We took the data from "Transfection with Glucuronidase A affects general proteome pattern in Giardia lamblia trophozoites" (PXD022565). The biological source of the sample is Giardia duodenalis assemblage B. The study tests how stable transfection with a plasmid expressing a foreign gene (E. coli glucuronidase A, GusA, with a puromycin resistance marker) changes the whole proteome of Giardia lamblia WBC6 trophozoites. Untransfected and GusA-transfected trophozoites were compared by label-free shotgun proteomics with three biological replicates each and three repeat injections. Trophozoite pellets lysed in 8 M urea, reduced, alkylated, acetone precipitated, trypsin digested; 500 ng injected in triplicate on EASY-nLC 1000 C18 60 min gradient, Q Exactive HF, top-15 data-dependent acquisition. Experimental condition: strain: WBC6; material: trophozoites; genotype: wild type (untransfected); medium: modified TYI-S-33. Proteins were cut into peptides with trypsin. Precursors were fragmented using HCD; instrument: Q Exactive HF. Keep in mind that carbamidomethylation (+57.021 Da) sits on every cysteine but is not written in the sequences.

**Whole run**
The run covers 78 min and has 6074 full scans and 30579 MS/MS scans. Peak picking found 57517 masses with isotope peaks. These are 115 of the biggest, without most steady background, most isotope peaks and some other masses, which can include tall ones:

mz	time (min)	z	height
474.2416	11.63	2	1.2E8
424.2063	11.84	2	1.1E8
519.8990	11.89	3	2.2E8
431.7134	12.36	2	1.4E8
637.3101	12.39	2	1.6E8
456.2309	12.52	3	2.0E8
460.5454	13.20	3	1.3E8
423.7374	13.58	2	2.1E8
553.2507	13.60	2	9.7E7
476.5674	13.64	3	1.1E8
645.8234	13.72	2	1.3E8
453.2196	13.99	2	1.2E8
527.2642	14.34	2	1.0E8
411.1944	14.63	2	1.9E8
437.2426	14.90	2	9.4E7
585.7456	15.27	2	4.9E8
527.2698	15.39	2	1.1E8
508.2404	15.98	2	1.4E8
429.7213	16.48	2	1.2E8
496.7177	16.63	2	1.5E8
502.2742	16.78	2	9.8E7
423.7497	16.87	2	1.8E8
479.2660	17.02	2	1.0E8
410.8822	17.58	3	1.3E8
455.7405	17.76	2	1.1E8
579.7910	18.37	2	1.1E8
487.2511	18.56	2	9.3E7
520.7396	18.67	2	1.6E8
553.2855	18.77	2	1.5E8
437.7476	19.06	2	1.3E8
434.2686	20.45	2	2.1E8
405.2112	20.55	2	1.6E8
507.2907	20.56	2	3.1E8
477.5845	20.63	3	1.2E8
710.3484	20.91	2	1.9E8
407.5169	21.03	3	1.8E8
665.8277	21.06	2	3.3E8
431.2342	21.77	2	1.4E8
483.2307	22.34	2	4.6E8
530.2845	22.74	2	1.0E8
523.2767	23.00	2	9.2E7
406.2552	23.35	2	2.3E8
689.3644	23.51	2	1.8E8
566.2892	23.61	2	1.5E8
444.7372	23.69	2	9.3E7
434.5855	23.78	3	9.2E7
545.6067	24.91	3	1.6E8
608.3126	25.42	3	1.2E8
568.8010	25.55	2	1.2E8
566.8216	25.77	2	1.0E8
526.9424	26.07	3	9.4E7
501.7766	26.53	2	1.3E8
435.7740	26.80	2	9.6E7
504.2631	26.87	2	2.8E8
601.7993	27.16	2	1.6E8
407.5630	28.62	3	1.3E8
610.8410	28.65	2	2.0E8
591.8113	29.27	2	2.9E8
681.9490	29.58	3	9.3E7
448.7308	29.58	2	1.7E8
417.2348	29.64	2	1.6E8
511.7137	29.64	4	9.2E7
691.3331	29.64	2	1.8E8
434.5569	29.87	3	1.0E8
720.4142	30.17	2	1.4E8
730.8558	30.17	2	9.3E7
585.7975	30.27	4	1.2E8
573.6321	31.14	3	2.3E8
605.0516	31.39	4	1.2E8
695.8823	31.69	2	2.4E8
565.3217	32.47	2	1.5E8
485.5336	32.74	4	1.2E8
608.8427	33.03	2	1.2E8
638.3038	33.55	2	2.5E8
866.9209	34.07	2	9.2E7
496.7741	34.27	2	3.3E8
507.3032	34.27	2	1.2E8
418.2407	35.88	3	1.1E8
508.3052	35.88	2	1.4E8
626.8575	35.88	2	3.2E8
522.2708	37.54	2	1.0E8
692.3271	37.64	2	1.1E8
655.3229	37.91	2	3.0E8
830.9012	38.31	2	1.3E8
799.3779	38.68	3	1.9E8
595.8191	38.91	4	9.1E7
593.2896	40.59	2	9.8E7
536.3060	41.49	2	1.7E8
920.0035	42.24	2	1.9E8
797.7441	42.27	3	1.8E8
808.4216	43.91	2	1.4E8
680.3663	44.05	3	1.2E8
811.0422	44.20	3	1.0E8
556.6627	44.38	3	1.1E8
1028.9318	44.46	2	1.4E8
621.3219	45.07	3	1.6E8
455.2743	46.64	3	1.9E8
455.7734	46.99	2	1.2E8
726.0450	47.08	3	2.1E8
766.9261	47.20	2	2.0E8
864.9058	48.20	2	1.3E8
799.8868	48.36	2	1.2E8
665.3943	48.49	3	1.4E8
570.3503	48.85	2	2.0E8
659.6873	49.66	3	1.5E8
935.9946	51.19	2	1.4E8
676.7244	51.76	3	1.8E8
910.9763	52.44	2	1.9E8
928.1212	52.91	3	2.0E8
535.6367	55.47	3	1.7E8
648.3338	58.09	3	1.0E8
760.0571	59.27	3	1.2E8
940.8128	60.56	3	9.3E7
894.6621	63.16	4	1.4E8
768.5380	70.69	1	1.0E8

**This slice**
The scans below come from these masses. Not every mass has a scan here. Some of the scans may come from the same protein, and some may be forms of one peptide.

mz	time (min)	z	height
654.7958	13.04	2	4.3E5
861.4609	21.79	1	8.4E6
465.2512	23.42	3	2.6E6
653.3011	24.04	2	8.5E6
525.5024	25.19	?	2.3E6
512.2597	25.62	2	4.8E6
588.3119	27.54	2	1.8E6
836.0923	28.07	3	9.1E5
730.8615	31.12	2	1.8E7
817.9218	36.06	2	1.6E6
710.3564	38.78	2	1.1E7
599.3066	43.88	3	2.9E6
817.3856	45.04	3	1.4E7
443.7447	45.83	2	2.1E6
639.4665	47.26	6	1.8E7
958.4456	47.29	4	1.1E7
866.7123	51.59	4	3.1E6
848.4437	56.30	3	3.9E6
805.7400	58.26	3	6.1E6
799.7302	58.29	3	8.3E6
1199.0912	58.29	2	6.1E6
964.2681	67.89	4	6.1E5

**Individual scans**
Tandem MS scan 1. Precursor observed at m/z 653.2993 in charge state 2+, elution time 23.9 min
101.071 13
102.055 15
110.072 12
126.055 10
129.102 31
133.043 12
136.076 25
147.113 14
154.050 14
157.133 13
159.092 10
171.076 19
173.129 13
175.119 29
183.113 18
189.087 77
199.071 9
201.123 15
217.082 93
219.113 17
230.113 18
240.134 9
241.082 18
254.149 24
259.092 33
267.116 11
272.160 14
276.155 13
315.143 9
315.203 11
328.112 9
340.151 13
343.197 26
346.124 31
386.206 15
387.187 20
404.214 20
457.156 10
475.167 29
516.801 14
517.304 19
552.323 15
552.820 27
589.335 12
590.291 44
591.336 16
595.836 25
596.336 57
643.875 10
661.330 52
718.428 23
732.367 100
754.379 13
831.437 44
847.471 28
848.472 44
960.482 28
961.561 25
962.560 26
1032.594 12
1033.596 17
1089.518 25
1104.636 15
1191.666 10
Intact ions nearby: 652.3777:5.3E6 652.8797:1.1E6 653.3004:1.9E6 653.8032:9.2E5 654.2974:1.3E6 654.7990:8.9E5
Candidates: {"SEEEVAAWQEK": "99%"}
Peaks accounted for:
y1: 147.113
y2: 276.155
y3: 404.214
y4: 590.291
y5: 661.330
y6: 732.367
y7: 831.437
y8: 960.482
y9: 1089.518
b2: 217.082
b3: 346.124
b4: 475.167
y1-H2O: 129.102
y3-H2O: 386.206
y3-NH3: 387.187
b2-H2O: 199.071
b3-H2O: 328.112
b4-H2O: 457.156
a2: 189.087
internal-EE-H2O: 241.082
internal-EE: 259.092
internal-WQ: 315.143
Imm-Q: 101.071
Imm-E: 102.055
Imm-W: 159.092

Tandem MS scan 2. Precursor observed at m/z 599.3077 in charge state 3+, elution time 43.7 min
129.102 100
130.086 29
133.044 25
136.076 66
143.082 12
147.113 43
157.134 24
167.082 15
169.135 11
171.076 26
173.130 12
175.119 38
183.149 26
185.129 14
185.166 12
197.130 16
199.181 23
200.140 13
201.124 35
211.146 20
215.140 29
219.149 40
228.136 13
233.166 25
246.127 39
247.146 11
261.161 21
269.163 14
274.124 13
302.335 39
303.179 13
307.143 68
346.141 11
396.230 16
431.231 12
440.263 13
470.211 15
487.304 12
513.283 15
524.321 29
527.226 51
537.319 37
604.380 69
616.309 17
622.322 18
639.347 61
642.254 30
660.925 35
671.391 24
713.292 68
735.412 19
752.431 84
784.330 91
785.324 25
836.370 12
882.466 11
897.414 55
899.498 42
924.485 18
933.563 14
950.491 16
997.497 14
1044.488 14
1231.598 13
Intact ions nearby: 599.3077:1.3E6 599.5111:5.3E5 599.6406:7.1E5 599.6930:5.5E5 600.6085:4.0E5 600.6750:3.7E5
Candidates: {"DIKPANIFLAADGYCK": "99%"}
Peaks accounted for:
y1: 147.113
y2: 307.143
y3: 470.211
y4: 527.226
y5: 642.254
y6: 713.292
y7: 784.330
y8: 897.414
y9: 1044.488
b6: 639.347
b7: 752.431
b8: 899.498
y1-H2O: 129.102
y1-NH3: 130.086
b6-NH3: 622.322
b8-NH3: 882.466
a2: 201.124
internal-AA: 143.082
internal-LA-CO: 157.134
internal-LA: 185.129
internal-NI-CO: 200.140
internal-NI: 228.136
internal-IF-CO: 233.166
internal-IF: 261.161
Imm-C(cam): 133.044
Imm-Y: 136.076

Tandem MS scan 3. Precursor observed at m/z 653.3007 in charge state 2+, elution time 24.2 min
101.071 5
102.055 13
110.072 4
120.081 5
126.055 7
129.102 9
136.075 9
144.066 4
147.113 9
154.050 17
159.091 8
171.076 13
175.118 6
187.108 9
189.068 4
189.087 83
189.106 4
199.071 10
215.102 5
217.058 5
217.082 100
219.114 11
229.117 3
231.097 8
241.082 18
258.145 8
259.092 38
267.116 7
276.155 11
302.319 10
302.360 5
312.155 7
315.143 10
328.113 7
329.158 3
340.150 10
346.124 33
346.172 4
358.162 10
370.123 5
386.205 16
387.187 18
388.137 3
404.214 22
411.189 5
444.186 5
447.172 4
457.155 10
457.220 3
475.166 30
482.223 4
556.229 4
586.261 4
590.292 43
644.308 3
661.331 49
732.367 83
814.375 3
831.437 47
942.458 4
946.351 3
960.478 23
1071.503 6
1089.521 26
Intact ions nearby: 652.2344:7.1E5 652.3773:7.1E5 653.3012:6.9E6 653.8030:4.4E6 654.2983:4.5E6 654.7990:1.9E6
Same precursor as scan 1 and at about the same time. Recurring here: that scan's y2, y3, y4, y5, y6, y7, y8 and y9.
Candidates: {"SEEEVAAWQEK": "99%"}
Peaks accounted for:
y1: 147.113
y2: 276.155
y3: 404.214
y4: 590.292
y5: 661.331
y6: 732.367
y7: 831.437
y8: 960.478
y9: 1089.521
b2: 217.082
b3: 346.124
b4: 475.166
y1-H2O: 129.102
y2-H2O: 258.145
y3-H2O: 386.205
y3-NH3: 387.187
y9-H2O: 1071.503
b2-H2O: 199.071
b3-H2O: 328.113
b4-H2O: 457.155
b5-H2O: 556.229
a2: 189.087
a4: 447.172
internal-EV: 229.117
internal-EE-CO: 231.097
internal-EE-H2O: 241.082
internal-EE: 259.092
internal-WQ: 315.143
internal-AAW: 329.158
internal-EEV-H2O: 340.150
internal-EEV: 358.162
internal-EEE-H2O: 370.123
internal-EEE: 388.137
internal-WQE: 444.186
internal-AAWQ: 457.220
Imm-Q: 101.071
Imm-E: 102.055
Imm-W: 159.091

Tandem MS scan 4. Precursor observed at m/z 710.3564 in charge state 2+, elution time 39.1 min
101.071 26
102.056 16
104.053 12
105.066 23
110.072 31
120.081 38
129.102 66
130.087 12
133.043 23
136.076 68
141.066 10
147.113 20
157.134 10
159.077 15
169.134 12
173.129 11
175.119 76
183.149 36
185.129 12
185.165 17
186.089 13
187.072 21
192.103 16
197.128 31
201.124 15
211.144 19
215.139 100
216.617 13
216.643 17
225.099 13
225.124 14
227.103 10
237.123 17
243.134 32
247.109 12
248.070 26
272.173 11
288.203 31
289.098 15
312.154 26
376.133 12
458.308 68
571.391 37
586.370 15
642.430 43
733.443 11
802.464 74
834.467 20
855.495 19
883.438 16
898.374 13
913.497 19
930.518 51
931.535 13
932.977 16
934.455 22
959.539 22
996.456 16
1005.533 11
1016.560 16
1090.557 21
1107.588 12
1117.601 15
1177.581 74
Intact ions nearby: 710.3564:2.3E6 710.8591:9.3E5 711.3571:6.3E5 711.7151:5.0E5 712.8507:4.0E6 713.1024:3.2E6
Candidates: {"EISCQCALGLIR": "99%"}
Peaks accounted for:
y1: 175.119
y2: 288.203
y4: 458.308
y5: 571.391
y6: 642.430
y7: 802.464
y8: 930.518
y9: 1090.557
y10: 1177.581
b2: 243.134
y8-NH3: 913.497
b2-H2O: 225.124
b3-H2O: 312.154
a1: 102.056
a2: 215.139
internal-AL-CO: 157.134
internal-IS-CO: 173.129
internal-AL: 185.129
internal-IS: 201.124
internal-SC: 248.070
internal-CQ: 289.098
Imm-Q: 101.071
Imm-C(cam): 133.043

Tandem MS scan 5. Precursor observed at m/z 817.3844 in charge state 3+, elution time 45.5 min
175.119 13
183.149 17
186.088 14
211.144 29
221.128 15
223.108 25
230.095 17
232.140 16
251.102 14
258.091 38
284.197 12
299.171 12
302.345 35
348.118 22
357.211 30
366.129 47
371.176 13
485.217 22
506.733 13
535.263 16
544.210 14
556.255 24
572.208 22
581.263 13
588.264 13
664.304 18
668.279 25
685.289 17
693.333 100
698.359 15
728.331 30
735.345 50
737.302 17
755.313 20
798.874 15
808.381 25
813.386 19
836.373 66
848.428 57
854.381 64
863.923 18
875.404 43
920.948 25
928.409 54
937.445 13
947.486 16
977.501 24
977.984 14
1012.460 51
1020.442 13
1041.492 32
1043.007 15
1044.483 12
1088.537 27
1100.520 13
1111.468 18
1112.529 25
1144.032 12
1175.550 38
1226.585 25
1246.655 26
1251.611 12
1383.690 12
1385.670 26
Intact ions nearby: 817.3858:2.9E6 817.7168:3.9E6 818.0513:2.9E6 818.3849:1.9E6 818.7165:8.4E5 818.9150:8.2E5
Candidates: {"YSDMLNAANSHADLVIAESAAMR": "99%"}
Peaks accounted for:
y1: 175.119
y5: 535.263
y6: 664.304
y7: 735.345
y8: 848.428
y9: 947.486
y12: 1246.655
y13: 1383.690
y17 2+: 863.923
y18 2+: 920.948
y19 2+: 977.501
y20 2+: 1043.007
y21 2+: 1100.520
y22 2+: 1144.032
b2: 251.102
b3: 366.129
b3-H2O: 348.118
a2: 223.108
internal-VIA: 284.197
internal-LNA: 299.171

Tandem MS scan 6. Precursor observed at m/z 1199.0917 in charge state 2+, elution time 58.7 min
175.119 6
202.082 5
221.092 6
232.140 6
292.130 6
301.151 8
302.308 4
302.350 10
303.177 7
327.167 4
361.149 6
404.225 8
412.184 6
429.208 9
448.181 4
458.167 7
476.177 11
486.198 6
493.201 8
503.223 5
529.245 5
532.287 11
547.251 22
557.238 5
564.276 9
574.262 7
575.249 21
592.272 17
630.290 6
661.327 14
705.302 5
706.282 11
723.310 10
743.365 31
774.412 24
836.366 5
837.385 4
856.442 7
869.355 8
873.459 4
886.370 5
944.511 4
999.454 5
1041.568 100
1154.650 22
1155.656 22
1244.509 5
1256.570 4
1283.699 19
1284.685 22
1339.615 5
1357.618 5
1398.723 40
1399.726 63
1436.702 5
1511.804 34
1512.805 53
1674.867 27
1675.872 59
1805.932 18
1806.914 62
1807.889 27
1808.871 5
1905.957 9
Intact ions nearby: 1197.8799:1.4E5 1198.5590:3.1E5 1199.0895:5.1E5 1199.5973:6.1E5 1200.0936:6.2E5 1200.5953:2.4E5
Candidates: {"YGASNVMYIDELPAVLEQTAGR": "99%"}
Peaks accounted for:
y1: 175.119
y2: 232.140
y3: 303.177
y4: 404.225
y5: 532.287
y6: 661.327
y7: 774.412
y9: 944.511
y10: 1041.568
y11: 1154.650
y12: 1283.699
y13: 1398.723
y14: 1511.804
y15: 1674.867
y16: 1805.932
b2: 221.092
b3: 292.130
b5: 493.201
b6: 592.272
b7: 723.310
b8: 886.370
b9: 999.454
y8-NH3: 856.442
b4-H2O: 361.149
b5-NH3: 476.177
b6-H2O: 574.262
b6-NH3: 575.249
b7-H2O: 705.302
b7-NH3: 706.282
b8-NH3: 869.355
a6: 564.276
internal-SN: 202.082
internal-SNV: 301.151
y11 13C: 1155.656
y13 13C: 1399.726
y14 13C: 1512.805

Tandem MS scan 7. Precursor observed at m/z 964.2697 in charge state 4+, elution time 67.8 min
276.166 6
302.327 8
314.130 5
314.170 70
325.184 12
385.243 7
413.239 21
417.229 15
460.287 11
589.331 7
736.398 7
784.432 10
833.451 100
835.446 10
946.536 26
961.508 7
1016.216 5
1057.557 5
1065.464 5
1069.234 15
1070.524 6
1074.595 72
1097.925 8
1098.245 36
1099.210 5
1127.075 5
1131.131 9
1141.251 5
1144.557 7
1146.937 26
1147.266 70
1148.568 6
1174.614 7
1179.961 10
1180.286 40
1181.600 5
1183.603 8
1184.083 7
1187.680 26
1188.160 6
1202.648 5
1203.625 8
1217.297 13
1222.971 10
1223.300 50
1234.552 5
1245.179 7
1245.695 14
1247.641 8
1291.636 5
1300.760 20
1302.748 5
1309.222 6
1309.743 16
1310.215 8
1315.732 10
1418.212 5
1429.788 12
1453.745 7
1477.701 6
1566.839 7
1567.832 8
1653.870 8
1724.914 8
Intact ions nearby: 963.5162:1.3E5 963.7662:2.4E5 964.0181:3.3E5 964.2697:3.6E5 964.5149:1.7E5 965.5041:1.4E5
Candidates: {"AIEVFSCAENLKDILPNLVASHELLQLPFEALTR with an M+3 precursor": "85%", "AIEVFSCAENLKDILPN[Deamidated]LVASHELLQLPFEALTR with an M+2 precursor": "10%"}
Peaks accounted for, assuming the first:
y2: 276.166
y4: 460.287
y5: 589.331
y6: 736.398
y7: 833.451
y7 2+: 417.229
y8: 946.536
y9: 1074.595
y10: 1187.680
y11: 1300.760
y12: 1429.788
y13: 1566.839
y14: 1653.870
y15: 1724.914
y20 2+: 1131.131
y22 2+: 1245.179
y23 2+: 1309.222
y29 3+: 1097.925
y30 3+: 1146.937
y31 3+: 1179.961
y32 3+: 1222.971
b3: 314.170
b4: 413.239
b13: 1477.701
y9-NH3: 1057.557
a4: 385.243
internal-LPN: 325.184
y30 3+ 13C: 1147.266
y31 3+ 13C: 1180.286
y32 3+ 13C: 1223.300
y13 13C: 1567.832

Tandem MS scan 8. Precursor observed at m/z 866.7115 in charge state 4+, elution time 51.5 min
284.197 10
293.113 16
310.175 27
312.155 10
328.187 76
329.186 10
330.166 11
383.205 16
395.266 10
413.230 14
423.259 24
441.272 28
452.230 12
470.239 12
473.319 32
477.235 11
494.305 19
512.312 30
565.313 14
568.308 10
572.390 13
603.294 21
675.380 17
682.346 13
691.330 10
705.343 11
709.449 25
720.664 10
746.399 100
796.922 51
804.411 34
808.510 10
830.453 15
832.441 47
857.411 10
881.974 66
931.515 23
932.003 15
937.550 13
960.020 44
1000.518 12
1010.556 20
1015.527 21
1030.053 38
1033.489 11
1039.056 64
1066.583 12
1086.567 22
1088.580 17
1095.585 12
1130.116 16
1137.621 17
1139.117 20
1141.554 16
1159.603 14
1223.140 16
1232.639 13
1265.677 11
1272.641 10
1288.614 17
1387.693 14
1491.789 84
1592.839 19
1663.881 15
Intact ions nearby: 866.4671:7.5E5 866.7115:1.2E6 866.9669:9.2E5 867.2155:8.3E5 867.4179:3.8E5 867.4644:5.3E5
Candidates: no peptide assigned

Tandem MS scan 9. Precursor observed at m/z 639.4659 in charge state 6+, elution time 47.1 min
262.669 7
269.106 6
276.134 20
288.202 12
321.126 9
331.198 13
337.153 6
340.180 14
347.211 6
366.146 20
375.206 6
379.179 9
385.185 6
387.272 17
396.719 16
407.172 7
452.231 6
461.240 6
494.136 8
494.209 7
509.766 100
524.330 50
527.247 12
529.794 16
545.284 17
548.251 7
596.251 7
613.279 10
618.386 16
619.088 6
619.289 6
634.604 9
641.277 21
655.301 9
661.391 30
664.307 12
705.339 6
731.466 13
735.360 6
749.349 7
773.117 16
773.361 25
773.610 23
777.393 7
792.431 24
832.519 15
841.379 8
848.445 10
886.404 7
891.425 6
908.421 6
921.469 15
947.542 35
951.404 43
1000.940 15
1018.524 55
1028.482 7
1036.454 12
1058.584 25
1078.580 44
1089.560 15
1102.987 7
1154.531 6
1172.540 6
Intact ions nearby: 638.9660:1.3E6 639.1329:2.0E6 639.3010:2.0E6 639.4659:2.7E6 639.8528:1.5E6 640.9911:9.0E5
Candidates: {"AYMAGFVPSLNDHIMYTHVCSMDVAPEMHHVLR with an M+3 precursor": "80%", "AYMAGFVPSLN[Deamidated]DHIMYTHVCSMDVAPEMHHVLR with an M+2 precursor": "10%"}
Peaks accounted for, assuming the first:
y2: 288.202
y3: 387.272
y4: 524.330
y4 2+: 262.669
y5: 661.391
y5 2+: 331.198
y6: 792.431
y6 2+: 396.719
y7: 921.469
y7 2+: 461.240
y8: 1018.524
y8 2+: 509.766
y8 3+: 340.180
y9: 1089.560
y9 2+: 545.284
y14 2+: 841.379
b3: 366.146
b5: 494.209
b6: 641.277
b20 2+: 1154.531
y7-H2O 2+: 452.231
a6: 613.279
internal-MH: 269.106
internal-AGF: 276.134
internal-AGFV: 375.206
internal-MAGF: 407.172
internal-CSMD: 494.136
internal-PSLND: 527.247
internal-PSLNDH: 664.307

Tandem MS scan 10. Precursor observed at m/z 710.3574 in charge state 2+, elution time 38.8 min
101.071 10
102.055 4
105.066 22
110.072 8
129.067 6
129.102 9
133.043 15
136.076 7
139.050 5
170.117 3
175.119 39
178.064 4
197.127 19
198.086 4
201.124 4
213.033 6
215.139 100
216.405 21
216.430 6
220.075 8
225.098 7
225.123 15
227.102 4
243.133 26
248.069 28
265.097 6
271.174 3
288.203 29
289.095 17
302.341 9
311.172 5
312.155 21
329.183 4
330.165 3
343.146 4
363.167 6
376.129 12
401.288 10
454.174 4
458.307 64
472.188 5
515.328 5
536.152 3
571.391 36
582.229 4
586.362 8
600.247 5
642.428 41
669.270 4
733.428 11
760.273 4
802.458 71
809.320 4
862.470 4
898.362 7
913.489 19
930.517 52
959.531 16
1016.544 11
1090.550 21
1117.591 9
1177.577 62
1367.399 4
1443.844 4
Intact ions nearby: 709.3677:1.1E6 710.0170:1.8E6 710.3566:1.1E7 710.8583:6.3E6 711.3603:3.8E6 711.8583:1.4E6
The same precursor as scan 4 and at about the same time. Shared peaks include scan 4's y2, y4, y5, y6, y7, y8, y9 and y10.
Candidates: {"EISCQCALGLIR": "99%"}
Peaks accounted for:
y1: 175.119
y2: 288.203
y3: 401.288
y4: 458.307
y5: 571.391
y6: 642.428
y7: 802.458
y8: 930.517
y9: 1090.550
y10: 1177.577
b2: 243.133
b3: 330.165
y2-NH3: 271.174
y8-NH3: 913.489
b2-H2O: 225.123
b3-H2O: 312.155
b4-H2O: 472.188
b5-H2O: 600.247
b6-H2O: 760.273
a1: 102.055
a2: 215.139
internal-IS: 201.124
internal-SC-CO: 220.075
internal-SC: 248.069
internal-CQ: 289.095
internal-SCQ: 376.129
Imm-Q: 101.071
Imm-C(cam): 133.043

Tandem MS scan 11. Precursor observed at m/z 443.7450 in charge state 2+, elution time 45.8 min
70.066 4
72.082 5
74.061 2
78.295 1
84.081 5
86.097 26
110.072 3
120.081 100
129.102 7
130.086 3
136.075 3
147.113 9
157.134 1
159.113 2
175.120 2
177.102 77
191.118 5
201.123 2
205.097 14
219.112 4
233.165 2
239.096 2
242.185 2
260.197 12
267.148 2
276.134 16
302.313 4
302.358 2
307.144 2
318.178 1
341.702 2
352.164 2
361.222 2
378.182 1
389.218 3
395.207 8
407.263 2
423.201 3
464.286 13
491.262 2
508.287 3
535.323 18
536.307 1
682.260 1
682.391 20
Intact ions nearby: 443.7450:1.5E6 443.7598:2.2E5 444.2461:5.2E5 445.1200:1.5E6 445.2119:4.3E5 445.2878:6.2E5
Candidates: {"GFFAGFLK": "99%"}
Peaks accounted for:
y1: 147.113
y2: 260.197
y3: 407.263
y4: 464.286
y5: 535.323
y6: 682.391
y6 2+: 341.702
b2: 205.097
b3: 352.164
b4: 423.201
y1-H2O: 129.102
y1-NH3: 130.086
y2-H2O: 242.185
a2: 177.102
a4: 395.207
internal-FA-CO: 191.118
internal-FA: 219.112
internal-FAG: 276.134
internal-AGFL: 389.218
Imm-K-NH3: 84.081
Imm-L/I: 86.097
Imm-F: 120.081

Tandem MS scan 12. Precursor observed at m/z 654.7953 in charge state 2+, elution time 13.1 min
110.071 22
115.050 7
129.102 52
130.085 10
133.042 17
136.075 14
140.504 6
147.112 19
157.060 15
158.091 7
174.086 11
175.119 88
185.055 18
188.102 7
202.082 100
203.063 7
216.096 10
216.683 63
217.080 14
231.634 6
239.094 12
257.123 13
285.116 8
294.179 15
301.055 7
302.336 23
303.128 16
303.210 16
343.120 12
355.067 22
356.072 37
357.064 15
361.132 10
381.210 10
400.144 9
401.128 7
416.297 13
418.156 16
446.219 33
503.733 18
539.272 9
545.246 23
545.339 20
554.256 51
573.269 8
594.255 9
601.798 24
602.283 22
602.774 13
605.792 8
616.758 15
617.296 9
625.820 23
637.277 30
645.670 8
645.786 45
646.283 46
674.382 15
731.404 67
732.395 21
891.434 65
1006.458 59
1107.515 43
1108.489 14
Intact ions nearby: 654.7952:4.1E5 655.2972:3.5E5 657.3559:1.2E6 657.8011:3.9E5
Candidates: {"SNTDCGEELKR": "99%"}
Peaks accounted for:
y1: 175.119
y2: 303.210
y3: 416.297
y4: 545.339
y5: 674.382
y6: 731.404
y7: 891.434
y7 2+: 446.219
y8: 1006.458
y8 2+: 503.733
y9: 1107.515
y9 2+: 554.256
b2: 202.082
b3: 303.128
b4: 418.156
y1-NH3: 158.091
y9-H2O 2+: 545.246
b2-NH3: 185.055
b3-H2O: 285.116
b4-H2O: 400.144
b4-NH3: 401.128
a2: 174.086
p-H2O 2+: 645.786
p-NH3 2+: 646.283
internal-NT-CO: 188.102
internal-NT: 216.096
internal-TD: 217.080
Imm-C(cam): 133.042

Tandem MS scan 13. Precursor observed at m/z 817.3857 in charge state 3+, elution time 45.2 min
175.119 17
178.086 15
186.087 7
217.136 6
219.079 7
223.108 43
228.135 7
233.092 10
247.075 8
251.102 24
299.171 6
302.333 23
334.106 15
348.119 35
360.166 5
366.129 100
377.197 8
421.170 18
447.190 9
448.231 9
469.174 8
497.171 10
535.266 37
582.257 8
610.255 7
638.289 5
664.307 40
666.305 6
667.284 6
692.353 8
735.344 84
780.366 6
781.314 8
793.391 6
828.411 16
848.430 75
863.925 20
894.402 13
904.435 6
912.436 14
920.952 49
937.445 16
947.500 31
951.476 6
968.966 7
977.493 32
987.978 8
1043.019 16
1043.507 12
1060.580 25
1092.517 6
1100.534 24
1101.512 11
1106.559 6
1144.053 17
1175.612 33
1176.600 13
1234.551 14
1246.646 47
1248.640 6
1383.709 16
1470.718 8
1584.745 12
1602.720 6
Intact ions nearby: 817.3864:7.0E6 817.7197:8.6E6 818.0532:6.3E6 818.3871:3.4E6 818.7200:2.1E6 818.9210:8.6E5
Same precursor as scan 5 and at about the same time. The peaks in common include that scan's y12, y13, y17 2+, y18 2+, y19 2+, y20 2+, y21 2+ and y22 2+.
Candidates: {"YSDMLNAANSHADLVIAESAAMR": "99%"}
Peaks accounted for:
y1: 175.119
y3: 377.197
y4: 448.231
y5: 535.266
y6: 664.307
y7: 735.344
y8: 848.430
y9: 947.500
y10: 1060.580
y11: 1175.612
y12: 1246.646
y13: 1383.709
y13 2+: 692.353
y16 2+: 828.411
y17 2+: 863.925
y18 2+: 920.952
y19 2+: 977.493
y20 2+: 1043.019
y21 2+: 1100.534
y22 2+: 1144.053
b2: 251.102
b3: 366.129
b4: 497.171
b5: 610.255
b15: 1602.720
y3-NH3: 360.166
y18-NH3 2+: 912.436
b2-H2O: 233.092
b3-H2O: 348.119
a2: 223.108
a4: 469.174
a5: 582.257
internal-NA: 186.087
internal-DM-CO: 219.079
internal-LN: 228.135
internal-DM: 247.075
internal-LNA: 299.171
internal-SDM: 334.106
internal-SDML: 447.190

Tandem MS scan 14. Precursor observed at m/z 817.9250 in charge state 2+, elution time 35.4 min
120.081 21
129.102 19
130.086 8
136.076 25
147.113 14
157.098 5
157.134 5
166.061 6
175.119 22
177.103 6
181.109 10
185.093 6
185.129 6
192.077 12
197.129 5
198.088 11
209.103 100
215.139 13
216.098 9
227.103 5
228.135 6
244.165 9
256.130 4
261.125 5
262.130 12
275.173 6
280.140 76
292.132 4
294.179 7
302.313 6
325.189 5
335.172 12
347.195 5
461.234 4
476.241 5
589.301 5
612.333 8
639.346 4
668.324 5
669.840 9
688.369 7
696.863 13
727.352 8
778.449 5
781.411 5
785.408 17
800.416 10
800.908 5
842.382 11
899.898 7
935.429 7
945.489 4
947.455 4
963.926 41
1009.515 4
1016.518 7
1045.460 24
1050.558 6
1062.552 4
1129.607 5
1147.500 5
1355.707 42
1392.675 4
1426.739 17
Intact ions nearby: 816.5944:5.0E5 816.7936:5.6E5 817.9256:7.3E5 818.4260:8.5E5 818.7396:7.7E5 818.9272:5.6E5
Candidates: {"AHAPELAEQLVEAEK": "99%"}
Peaks accounted for:
y1: 147.113
y3: 347.195
y4: 476.241
y8: 945.489
y9: 1016.518
y10: 1129.607
y12: 1355.707
y13: 1426.739
b2: 209.103
b3: 280.140
b9: 947.455
y1-H2O: 129.102
y1-NH3: 130.086
y12-NH3 2+: 669.840
b3-H2O: 262.130
a2: 181.109
internal-LA-CO: 157.134
internal-LA: 185.129
internal-PE: 227.103
internal-PELAEQ: 668.324

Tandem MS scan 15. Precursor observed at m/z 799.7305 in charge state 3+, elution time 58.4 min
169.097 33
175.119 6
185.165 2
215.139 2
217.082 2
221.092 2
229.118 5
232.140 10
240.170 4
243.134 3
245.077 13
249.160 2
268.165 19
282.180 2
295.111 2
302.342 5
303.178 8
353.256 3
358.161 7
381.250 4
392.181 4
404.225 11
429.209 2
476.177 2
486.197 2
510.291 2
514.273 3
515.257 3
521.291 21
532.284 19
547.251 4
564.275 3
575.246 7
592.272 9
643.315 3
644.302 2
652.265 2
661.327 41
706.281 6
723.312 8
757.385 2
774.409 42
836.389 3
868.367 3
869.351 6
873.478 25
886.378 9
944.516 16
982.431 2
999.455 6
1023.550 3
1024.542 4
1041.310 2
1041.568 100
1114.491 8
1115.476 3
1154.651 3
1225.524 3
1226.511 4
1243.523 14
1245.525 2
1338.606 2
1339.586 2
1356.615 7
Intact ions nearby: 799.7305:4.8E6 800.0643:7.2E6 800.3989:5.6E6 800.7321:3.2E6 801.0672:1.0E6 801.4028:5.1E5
Same neutral mass as scan 6, at another charge and at about the same time. Recurring here: scan 6's y3, y4, y5, y6, y7, y9, y10 and y11.
Candidates: {"YGASNVMYIDELPAVLEQTAGR": "99%"}
Peaks accounted for:
y1: 175.119
y2: 232.140
y3: 303.178
y4: 404.225
y5: 532.284
y6: 661.327
y7: 774.409
y8: 873.478
y9: 944.516
y10: 1041.568
y10 2+: 521.291
y11: 1154.651
b2: 221.092
b6: 592.272
b7: 723.312
b8: 886.378
b9: 999.455
b10: 1114.491
b11: 1243.523
b12: 1356.615
y5-H2O: 514.273
y5-NH3: 515.257
y6-H2O: 643.315
y6-NH3: 644.302
y7-NH3: 757.385
y10-H2O: 1023.550
y10-NH3: 1024.542
b5-NH3: 476.177
b6-NH3: 575.246
b7-NH3: 706.281
b8-H2O: 868.367
b8-NH3: 869.351
b9-NH3: 982.431
b11-H2O: 1225.524
b11-NH3: 1226.511
b12-H2O: 1338.606
b12-NH3: 1339.586
a6: 564.275
internal-PA: 169.097
internal-EL-CO: 215.139
internal-DE-CO: 217.082
internal-ID: 229.118
internal-EL: 243.134
internal-DE: 245.077
internal-PAV: 268.165
internal-LPA: 282.180
internal-MY: 295.111
internal-IDE: 358.161
internal-LPAV: 381.250
internal-YID: 392.181
internal-PAVLE: 510.291

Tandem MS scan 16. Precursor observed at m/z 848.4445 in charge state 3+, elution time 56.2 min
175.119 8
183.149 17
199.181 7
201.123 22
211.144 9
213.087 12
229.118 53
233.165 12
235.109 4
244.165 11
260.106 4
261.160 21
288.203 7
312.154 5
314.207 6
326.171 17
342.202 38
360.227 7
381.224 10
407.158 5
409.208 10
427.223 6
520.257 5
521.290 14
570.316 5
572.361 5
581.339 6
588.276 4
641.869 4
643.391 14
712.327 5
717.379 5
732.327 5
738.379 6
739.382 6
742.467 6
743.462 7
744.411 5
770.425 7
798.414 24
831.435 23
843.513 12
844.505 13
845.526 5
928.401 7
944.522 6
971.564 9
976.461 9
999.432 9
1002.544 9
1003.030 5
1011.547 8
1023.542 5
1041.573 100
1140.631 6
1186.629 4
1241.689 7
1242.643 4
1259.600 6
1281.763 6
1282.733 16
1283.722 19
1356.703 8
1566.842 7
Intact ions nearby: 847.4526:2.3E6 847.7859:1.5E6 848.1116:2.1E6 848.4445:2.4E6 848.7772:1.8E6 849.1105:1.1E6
Candidates: {"VELLDFGSDPLDTVPISYSLHPK with an M+1 precursor": "99%"}
Peaks accounted for:
y2: 244.165
y3: 381.224
y5: 581.339
y6: 744.411
y7: 831.435
y8: 944.522
y9: 1041.573
y9 2+: 521.290
y10: 1140.631
y11: 1241.689
y12: 1356.703
y14: 1566.842
b2: 229.118
b3: 342.202
b5: 570.316
b6: 717.379
b9: 976.461
a2: 201.123
a3: 314.207
internal-PL-CO: 183.149
internal-PL: 211.144
internal-DP: 213.087
internal-DPL: 326.171
internal-DFGS: 407.158

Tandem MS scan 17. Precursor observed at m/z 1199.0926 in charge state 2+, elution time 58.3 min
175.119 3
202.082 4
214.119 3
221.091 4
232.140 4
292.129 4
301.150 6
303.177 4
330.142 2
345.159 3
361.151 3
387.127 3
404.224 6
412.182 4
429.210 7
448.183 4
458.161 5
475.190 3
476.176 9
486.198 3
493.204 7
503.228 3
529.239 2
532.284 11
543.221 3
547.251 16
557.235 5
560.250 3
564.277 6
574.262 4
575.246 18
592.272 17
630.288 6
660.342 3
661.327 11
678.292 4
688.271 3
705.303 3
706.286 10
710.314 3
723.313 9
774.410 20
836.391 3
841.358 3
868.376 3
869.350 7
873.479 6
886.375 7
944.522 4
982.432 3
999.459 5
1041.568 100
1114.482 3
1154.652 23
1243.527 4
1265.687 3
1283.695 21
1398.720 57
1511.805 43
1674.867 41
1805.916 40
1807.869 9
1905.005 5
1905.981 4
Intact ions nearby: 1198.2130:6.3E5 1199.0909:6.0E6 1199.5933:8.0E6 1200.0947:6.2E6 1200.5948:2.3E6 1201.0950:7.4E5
The same neutral mass as scan 15, at another charge and at about the same time. Recurring here: that scan's y4, y5, y6, y7, y8, y9, y10 and y11.
Candidates: {"YGASNVMYIDELPAVLEQTAGR": "99%"}
Peaks accounted for:
y1: 175.119
y2: 232.140
y3: 303.177
y4: 404.224
y5: 532.284
y6: 661.327
y7: 774.410
y8: 873.479
y9: 944.522
y10: 1041.568
y11: 1154.652
y12: 1283.695
y13: 1398.720
y14: 1511.805
y15: 1674.867
y16: 1805.916
b2: 221.091
b3: 292.129
b5: 493.204
b6: 592.272
b7: 723.313
b8: 886.375
b9: 999.459
b10: 1114.482
b11: 1243.527
y12-H2O: 1265.687
b4-H2O: 361.151
b5-H2O: 475.190
b5-NH3: 476.176
b6-H2O: 574.262
b6-NH3: 575.246
b7-H2O: 705.303
b7-NH3: 706.286
b8-NH3: 869.350
b9-NH3: 982.432
a6: 564.277
internal-SN: 202.082
internal-NV: 214.119
internal-SNV: 301.150
internal-GASN: 330.142
internal-NVM: 345.159

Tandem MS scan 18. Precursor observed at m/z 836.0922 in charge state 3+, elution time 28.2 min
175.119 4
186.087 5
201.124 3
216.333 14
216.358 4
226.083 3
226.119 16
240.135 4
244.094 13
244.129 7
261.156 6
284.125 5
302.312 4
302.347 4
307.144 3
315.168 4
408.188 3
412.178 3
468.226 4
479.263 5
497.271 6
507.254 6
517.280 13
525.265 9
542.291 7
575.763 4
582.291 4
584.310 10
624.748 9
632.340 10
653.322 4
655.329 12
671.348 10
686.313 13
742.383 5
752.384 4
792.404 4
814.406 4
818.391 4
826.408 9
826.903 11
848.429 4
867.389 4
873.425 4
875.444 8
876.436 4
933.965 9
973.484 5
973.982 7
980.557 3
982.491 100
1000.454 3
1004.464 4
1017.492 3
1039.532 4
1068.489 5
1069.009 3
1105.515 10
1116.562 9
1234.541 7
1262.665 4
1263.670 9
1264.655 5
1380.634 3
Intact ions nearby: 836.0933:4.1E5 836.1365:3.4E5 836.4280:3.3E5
Candidates: {"GSVANLPPTGPVQGNPGSPGHPQSPR with an M+1 precursor": "90%"}
Peaks accounted for:
y1: 175.119
y5: 584.310
y8: 875.444
y11: 1116.562
y19 2+: 933.965
y20 2+: 982.491
b3: 244.129
b4: 315.168
b6: 542.291
y17-NH3 2+: 826.408
y18-H2O 2+: 876.436
y20-H2O 2+: 973.484
y20-NH3 2+: 973.982
b3-H2O: 226.119
b5-NH3: 412.178
b6-NH3: 525.265
internal-AN: 186.087
y17-NH3 2+ 13C: 826.903

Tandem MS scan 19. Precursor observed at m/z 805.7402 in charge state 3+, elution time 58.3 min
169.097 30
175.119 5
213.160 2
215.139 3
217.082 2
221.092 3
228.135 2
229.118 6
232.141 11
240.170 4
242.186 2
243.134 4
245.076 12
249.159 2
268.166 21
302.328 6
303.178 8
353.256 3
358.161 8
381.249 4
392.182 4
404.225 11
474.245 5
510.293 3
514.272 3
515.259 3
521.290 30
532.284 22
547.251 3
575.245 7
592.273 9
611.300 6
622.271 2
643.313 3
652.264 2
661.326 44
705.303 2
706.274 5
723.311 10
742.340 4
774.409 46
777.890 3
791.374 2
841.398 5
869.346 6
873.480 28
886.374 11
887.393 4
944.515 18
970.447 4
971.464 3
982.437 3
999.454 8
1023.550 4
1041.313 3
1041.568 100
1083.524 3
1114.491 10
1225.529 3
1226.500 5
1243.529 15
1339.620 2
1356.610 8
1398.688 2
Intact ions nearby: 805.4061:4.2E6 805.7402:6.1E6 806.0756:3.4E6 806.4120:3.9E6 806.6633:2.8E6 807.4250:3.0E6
Candidates: {"YGASNVMYIDELP[Oxidation]AVLEQTAGR with an M+2 precursor": "90%"}
Peaks accounted for:
y1: 175.119
y2: 232.141
y3: 303.178
y4: 404.225
y5: 532.284
y6: 661.326
y7: 774.409
y8: 873.480
y9: 944.515
b2: 221.092
b6: 592.273
b7: 723.311
b8: 886.374
b9: 999.454
b10: 1114.491
b11: 1243.529
b12: 1356.610
y5-H2O: 514.272
y5-NH3: 515.259
y6-H2O: 643.313
b6-NH3: 575.245
b7-H2O: 705.303
b8-NH3: 869.346
b9-NH3: 982.437
b11-H2O: 1225.529
b11-NH3: 1226.500
a9: 971.464
internal-VL: 213.160
internal-EL-CO: 215.139
internal-DE-CO: 217.082
internal-ID: 229.118
internal-EL: 243.134
internal-DE: 245.076
internal-IDE: 358.161
internal-YID: 392.182

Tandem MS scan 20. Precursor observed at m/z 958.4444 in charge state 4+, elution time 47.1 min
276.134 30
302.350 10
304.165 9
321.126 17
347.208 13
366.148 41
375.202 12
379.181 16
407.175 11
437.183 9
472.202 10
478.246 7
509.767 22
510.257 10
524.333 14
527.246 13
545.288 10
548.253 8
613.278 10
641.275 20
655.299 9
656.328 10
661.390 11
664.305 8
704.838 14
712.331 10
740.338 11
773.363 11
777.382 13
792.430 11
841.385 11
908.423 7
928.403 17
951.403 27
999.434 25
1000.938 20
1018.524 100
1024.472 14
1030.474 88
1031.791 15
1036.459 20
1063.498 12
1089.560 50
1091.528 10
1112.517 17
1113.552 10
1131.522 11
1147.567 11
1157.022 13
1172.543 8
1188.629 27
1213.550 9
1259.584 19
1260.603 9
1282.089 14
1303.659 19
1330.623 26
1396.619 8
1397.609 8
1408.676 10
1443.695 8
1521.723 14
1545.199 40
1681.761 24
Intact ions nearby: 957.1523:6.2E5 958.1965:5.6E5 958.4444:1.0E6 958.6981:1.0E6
Candidates: {"AYMAGFVPSLNDHIMYTHVCSMDVAPEMHHVLR with an M+2 precursor": "98%"}
Peaks accounted for:
y4: 524.333
y5: 661.390
y6: 792.430
y8: 1018.524
y8 2+: 509.767
y9: 1089.560
y9 2+: 545.288
y10: 1188.629
y11: 1303.659
y13: 1521.723
y14: 1681.761
y14 2+: 841.385
y19 2+: 1157.022
y20 2+: 1213.550
y21 2+: 1282.089
y23 2+: 1396.619
y26 2+: 1545.199
y26 3+: 1030.474
y27 3+: 1063.498
y28 3+: 1112.517
y29 3+: 1131.522
b3: 366.148
b4: 437.183
b6: 641.275
b7: 740.338
y22-H2O 2+: 1330.623
b25-NH3 2+: 1397.609
a6: 613.278
internal-AGF: 276.134
internal-GFV: 304.165
internal-AGFV: 375.202
internal-MAGF: 407.175
internal-PSLND: 527.246
internal-PSLNDH: 664.305

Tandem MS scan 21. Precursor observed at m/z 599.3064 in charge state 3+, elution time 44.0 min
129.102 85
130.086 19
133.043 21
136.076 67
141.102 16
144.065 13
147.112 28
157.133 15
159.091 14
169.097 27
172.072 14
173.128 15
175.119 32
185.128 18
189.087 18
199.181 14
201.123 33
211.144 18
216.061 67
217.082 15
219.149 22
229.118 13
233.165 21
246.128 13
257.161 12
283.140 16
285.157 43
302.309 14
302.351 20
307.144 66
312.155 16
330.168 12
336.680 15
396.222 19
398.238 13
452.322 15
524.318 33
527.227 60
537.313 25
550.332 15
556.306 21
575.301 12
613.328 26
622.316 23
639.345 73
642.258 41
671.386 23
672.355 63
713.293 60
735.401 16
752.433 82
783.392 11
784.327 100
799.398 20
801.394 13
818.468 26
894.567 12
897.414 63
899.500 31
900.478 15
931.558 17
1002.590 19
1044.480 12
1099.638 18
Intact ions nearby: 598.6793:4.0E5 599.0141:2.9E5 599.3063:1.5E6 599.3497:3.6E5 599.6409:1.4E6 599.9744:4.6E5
The same precursor as scan 2 and at about the same time. Shared peaks include scan 2's y1, y2, y4, y5, y6, y7, y8 and y9.
Candidates: {"DIKPANIFLAADGYCK": "99%"}
Peaks accounted for:
y1: 147.112
y2: 307.144
y4: 527.227
y5: 642.258
y6: 713.293
y7: 784.327
y8: 897.414
y9: 1044.480
b2: 229.118
b6: 639.345
b7: 752.433
b8: 899.500
y1-H2O: 129.102
y1-NH3: 130.086
b6-NH3: 622.316
b7-NH3: 735.401
a2: 201.123
internal-PA-CO: 141.102
internal-LA-CO: 157.133
internal-PA: 169.097
internal-LA: 185.128
internal-PAN: 283.140
internal-PANI: 396.222
Imm-C(cam): 133.043
Imm-Y: 136.076

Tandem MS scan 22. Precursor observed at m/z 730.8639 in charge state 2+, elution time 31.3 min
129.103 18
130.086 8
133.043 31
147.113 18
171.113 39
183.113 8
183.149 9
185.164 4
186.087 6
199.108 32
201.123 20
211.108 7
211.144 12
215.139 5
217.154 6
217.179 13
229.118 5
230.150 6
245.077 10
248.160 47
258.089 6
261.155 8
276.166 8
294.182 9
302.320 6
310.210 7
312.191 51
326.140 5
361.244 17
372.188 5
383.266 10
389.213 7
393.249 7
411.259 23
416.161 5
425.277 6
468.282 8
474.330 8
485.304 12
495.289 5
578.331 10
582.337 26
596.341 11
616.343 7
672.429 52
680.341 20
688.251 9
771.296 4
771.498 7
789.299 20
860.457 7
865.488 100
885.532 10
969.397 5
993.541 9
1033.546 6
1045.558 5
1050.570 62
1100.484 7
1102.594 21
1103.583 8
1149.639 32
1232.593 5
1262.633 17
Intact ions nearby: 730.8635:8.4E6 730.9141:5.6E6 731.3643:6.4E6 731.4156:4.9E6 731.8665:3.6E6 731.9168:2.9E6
Candidates: {"TPCGCNVPTLITK": "99%"}
Peaks accounted for:
y1: 147.113
y2: 248.160
y3: 361.244
y4: 474.330
y6: 672.429
y7: 771.498
y8: 885.532
y9: 1045.558
y10: 1102.594
y11: 1262.633
y12 2+: 680.341
b2: 199.108
b4: 416.161
b7: 789.299
b10: 1100.484
y1-H2O: 129.103
y1-NH3: 130.086
y2-H2O: 230.150
b7-H2O: 771.296
b9-H2O: 969.397
a2: 171.113
internal-PTL-H2O: 294.182
internal-PTL: 312.191
internal-VPTL: 411.259
internal-PTLI: 425.277
internal-PCGCNV: 688.251
Imm-C(cam): 133.043

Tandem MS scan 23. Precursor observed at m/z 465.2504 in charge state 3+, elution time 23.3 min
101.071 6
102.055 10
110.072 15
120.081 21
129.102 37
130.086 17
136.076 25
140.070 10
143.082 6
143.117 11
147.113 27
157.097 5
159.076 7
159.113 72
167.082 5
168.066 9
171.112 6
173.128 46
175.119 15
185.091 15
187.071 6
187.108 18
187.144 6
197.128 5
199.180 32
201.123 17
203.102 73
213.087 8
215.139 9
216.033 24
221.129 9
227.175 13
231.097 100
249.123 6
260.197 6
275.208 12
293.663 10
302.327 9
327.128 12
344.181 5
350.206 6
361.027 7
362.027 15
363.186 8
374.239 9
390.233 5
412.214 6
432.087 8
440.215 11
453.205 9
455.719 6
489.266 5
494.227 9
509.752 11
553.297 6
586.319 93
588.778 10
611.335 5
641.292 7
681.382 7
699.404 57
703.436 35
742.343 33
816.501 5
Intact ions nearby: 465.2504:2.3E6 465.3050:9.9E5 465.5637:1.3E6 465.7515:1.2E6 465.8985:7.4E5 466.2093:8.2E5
Candidates: unidentified

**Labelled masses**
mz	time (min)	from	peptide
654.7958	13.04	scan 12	SNTDCGEELKR
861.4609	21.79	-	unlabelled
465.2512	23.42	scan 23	unlabelled
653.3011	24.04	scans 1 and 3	SEEEVAAWQEK
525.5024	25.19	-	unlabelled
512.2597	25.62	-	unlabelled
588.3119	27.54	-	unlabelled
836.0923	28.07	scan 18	GSVANLPPTGPVQGNPGSPGHPQSPR with an M+1 precursor
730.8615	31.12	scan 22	TPCGCNVPTLITK
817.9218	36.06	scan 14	AHAPELAEQLVEAEK
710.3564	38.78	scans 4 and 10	EISCQCALGLIR
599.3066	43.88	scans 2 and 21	DIKPANIFLAADGYCK
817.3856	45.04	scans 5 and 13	YSDMLNAANSHADLVIAESAAMR
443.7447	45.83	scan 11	GFFAGFLK
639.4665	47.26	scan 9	AYMAGFVPSLNDHIMYTHVCSMDVAPEMHHVLR with an M+3 precursor (uncertain)
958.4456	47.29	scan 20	AYMAGFVPSLNDHIMYTHVCSMDVAPEMHHVLR with an M+2 precursor
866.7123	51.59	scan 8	unlabelled
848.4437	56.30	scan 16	VELLDFGSDPLDTVPISYSLHPK with an M+1 precursor
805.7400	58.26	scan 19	YGASNVMYIDELP[Oxidation]AVLEQTAGR with an M+2 precursor
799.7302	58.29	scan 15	YGASNVMYIDELPAVLEQTAGR
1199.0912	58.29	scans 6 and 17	YGASNVMYIDELPAVLEQTAGR
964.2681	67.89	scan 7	AIEVFSCAENLKDILPNLVASHELLQLPFEALTR with an M+3 precursor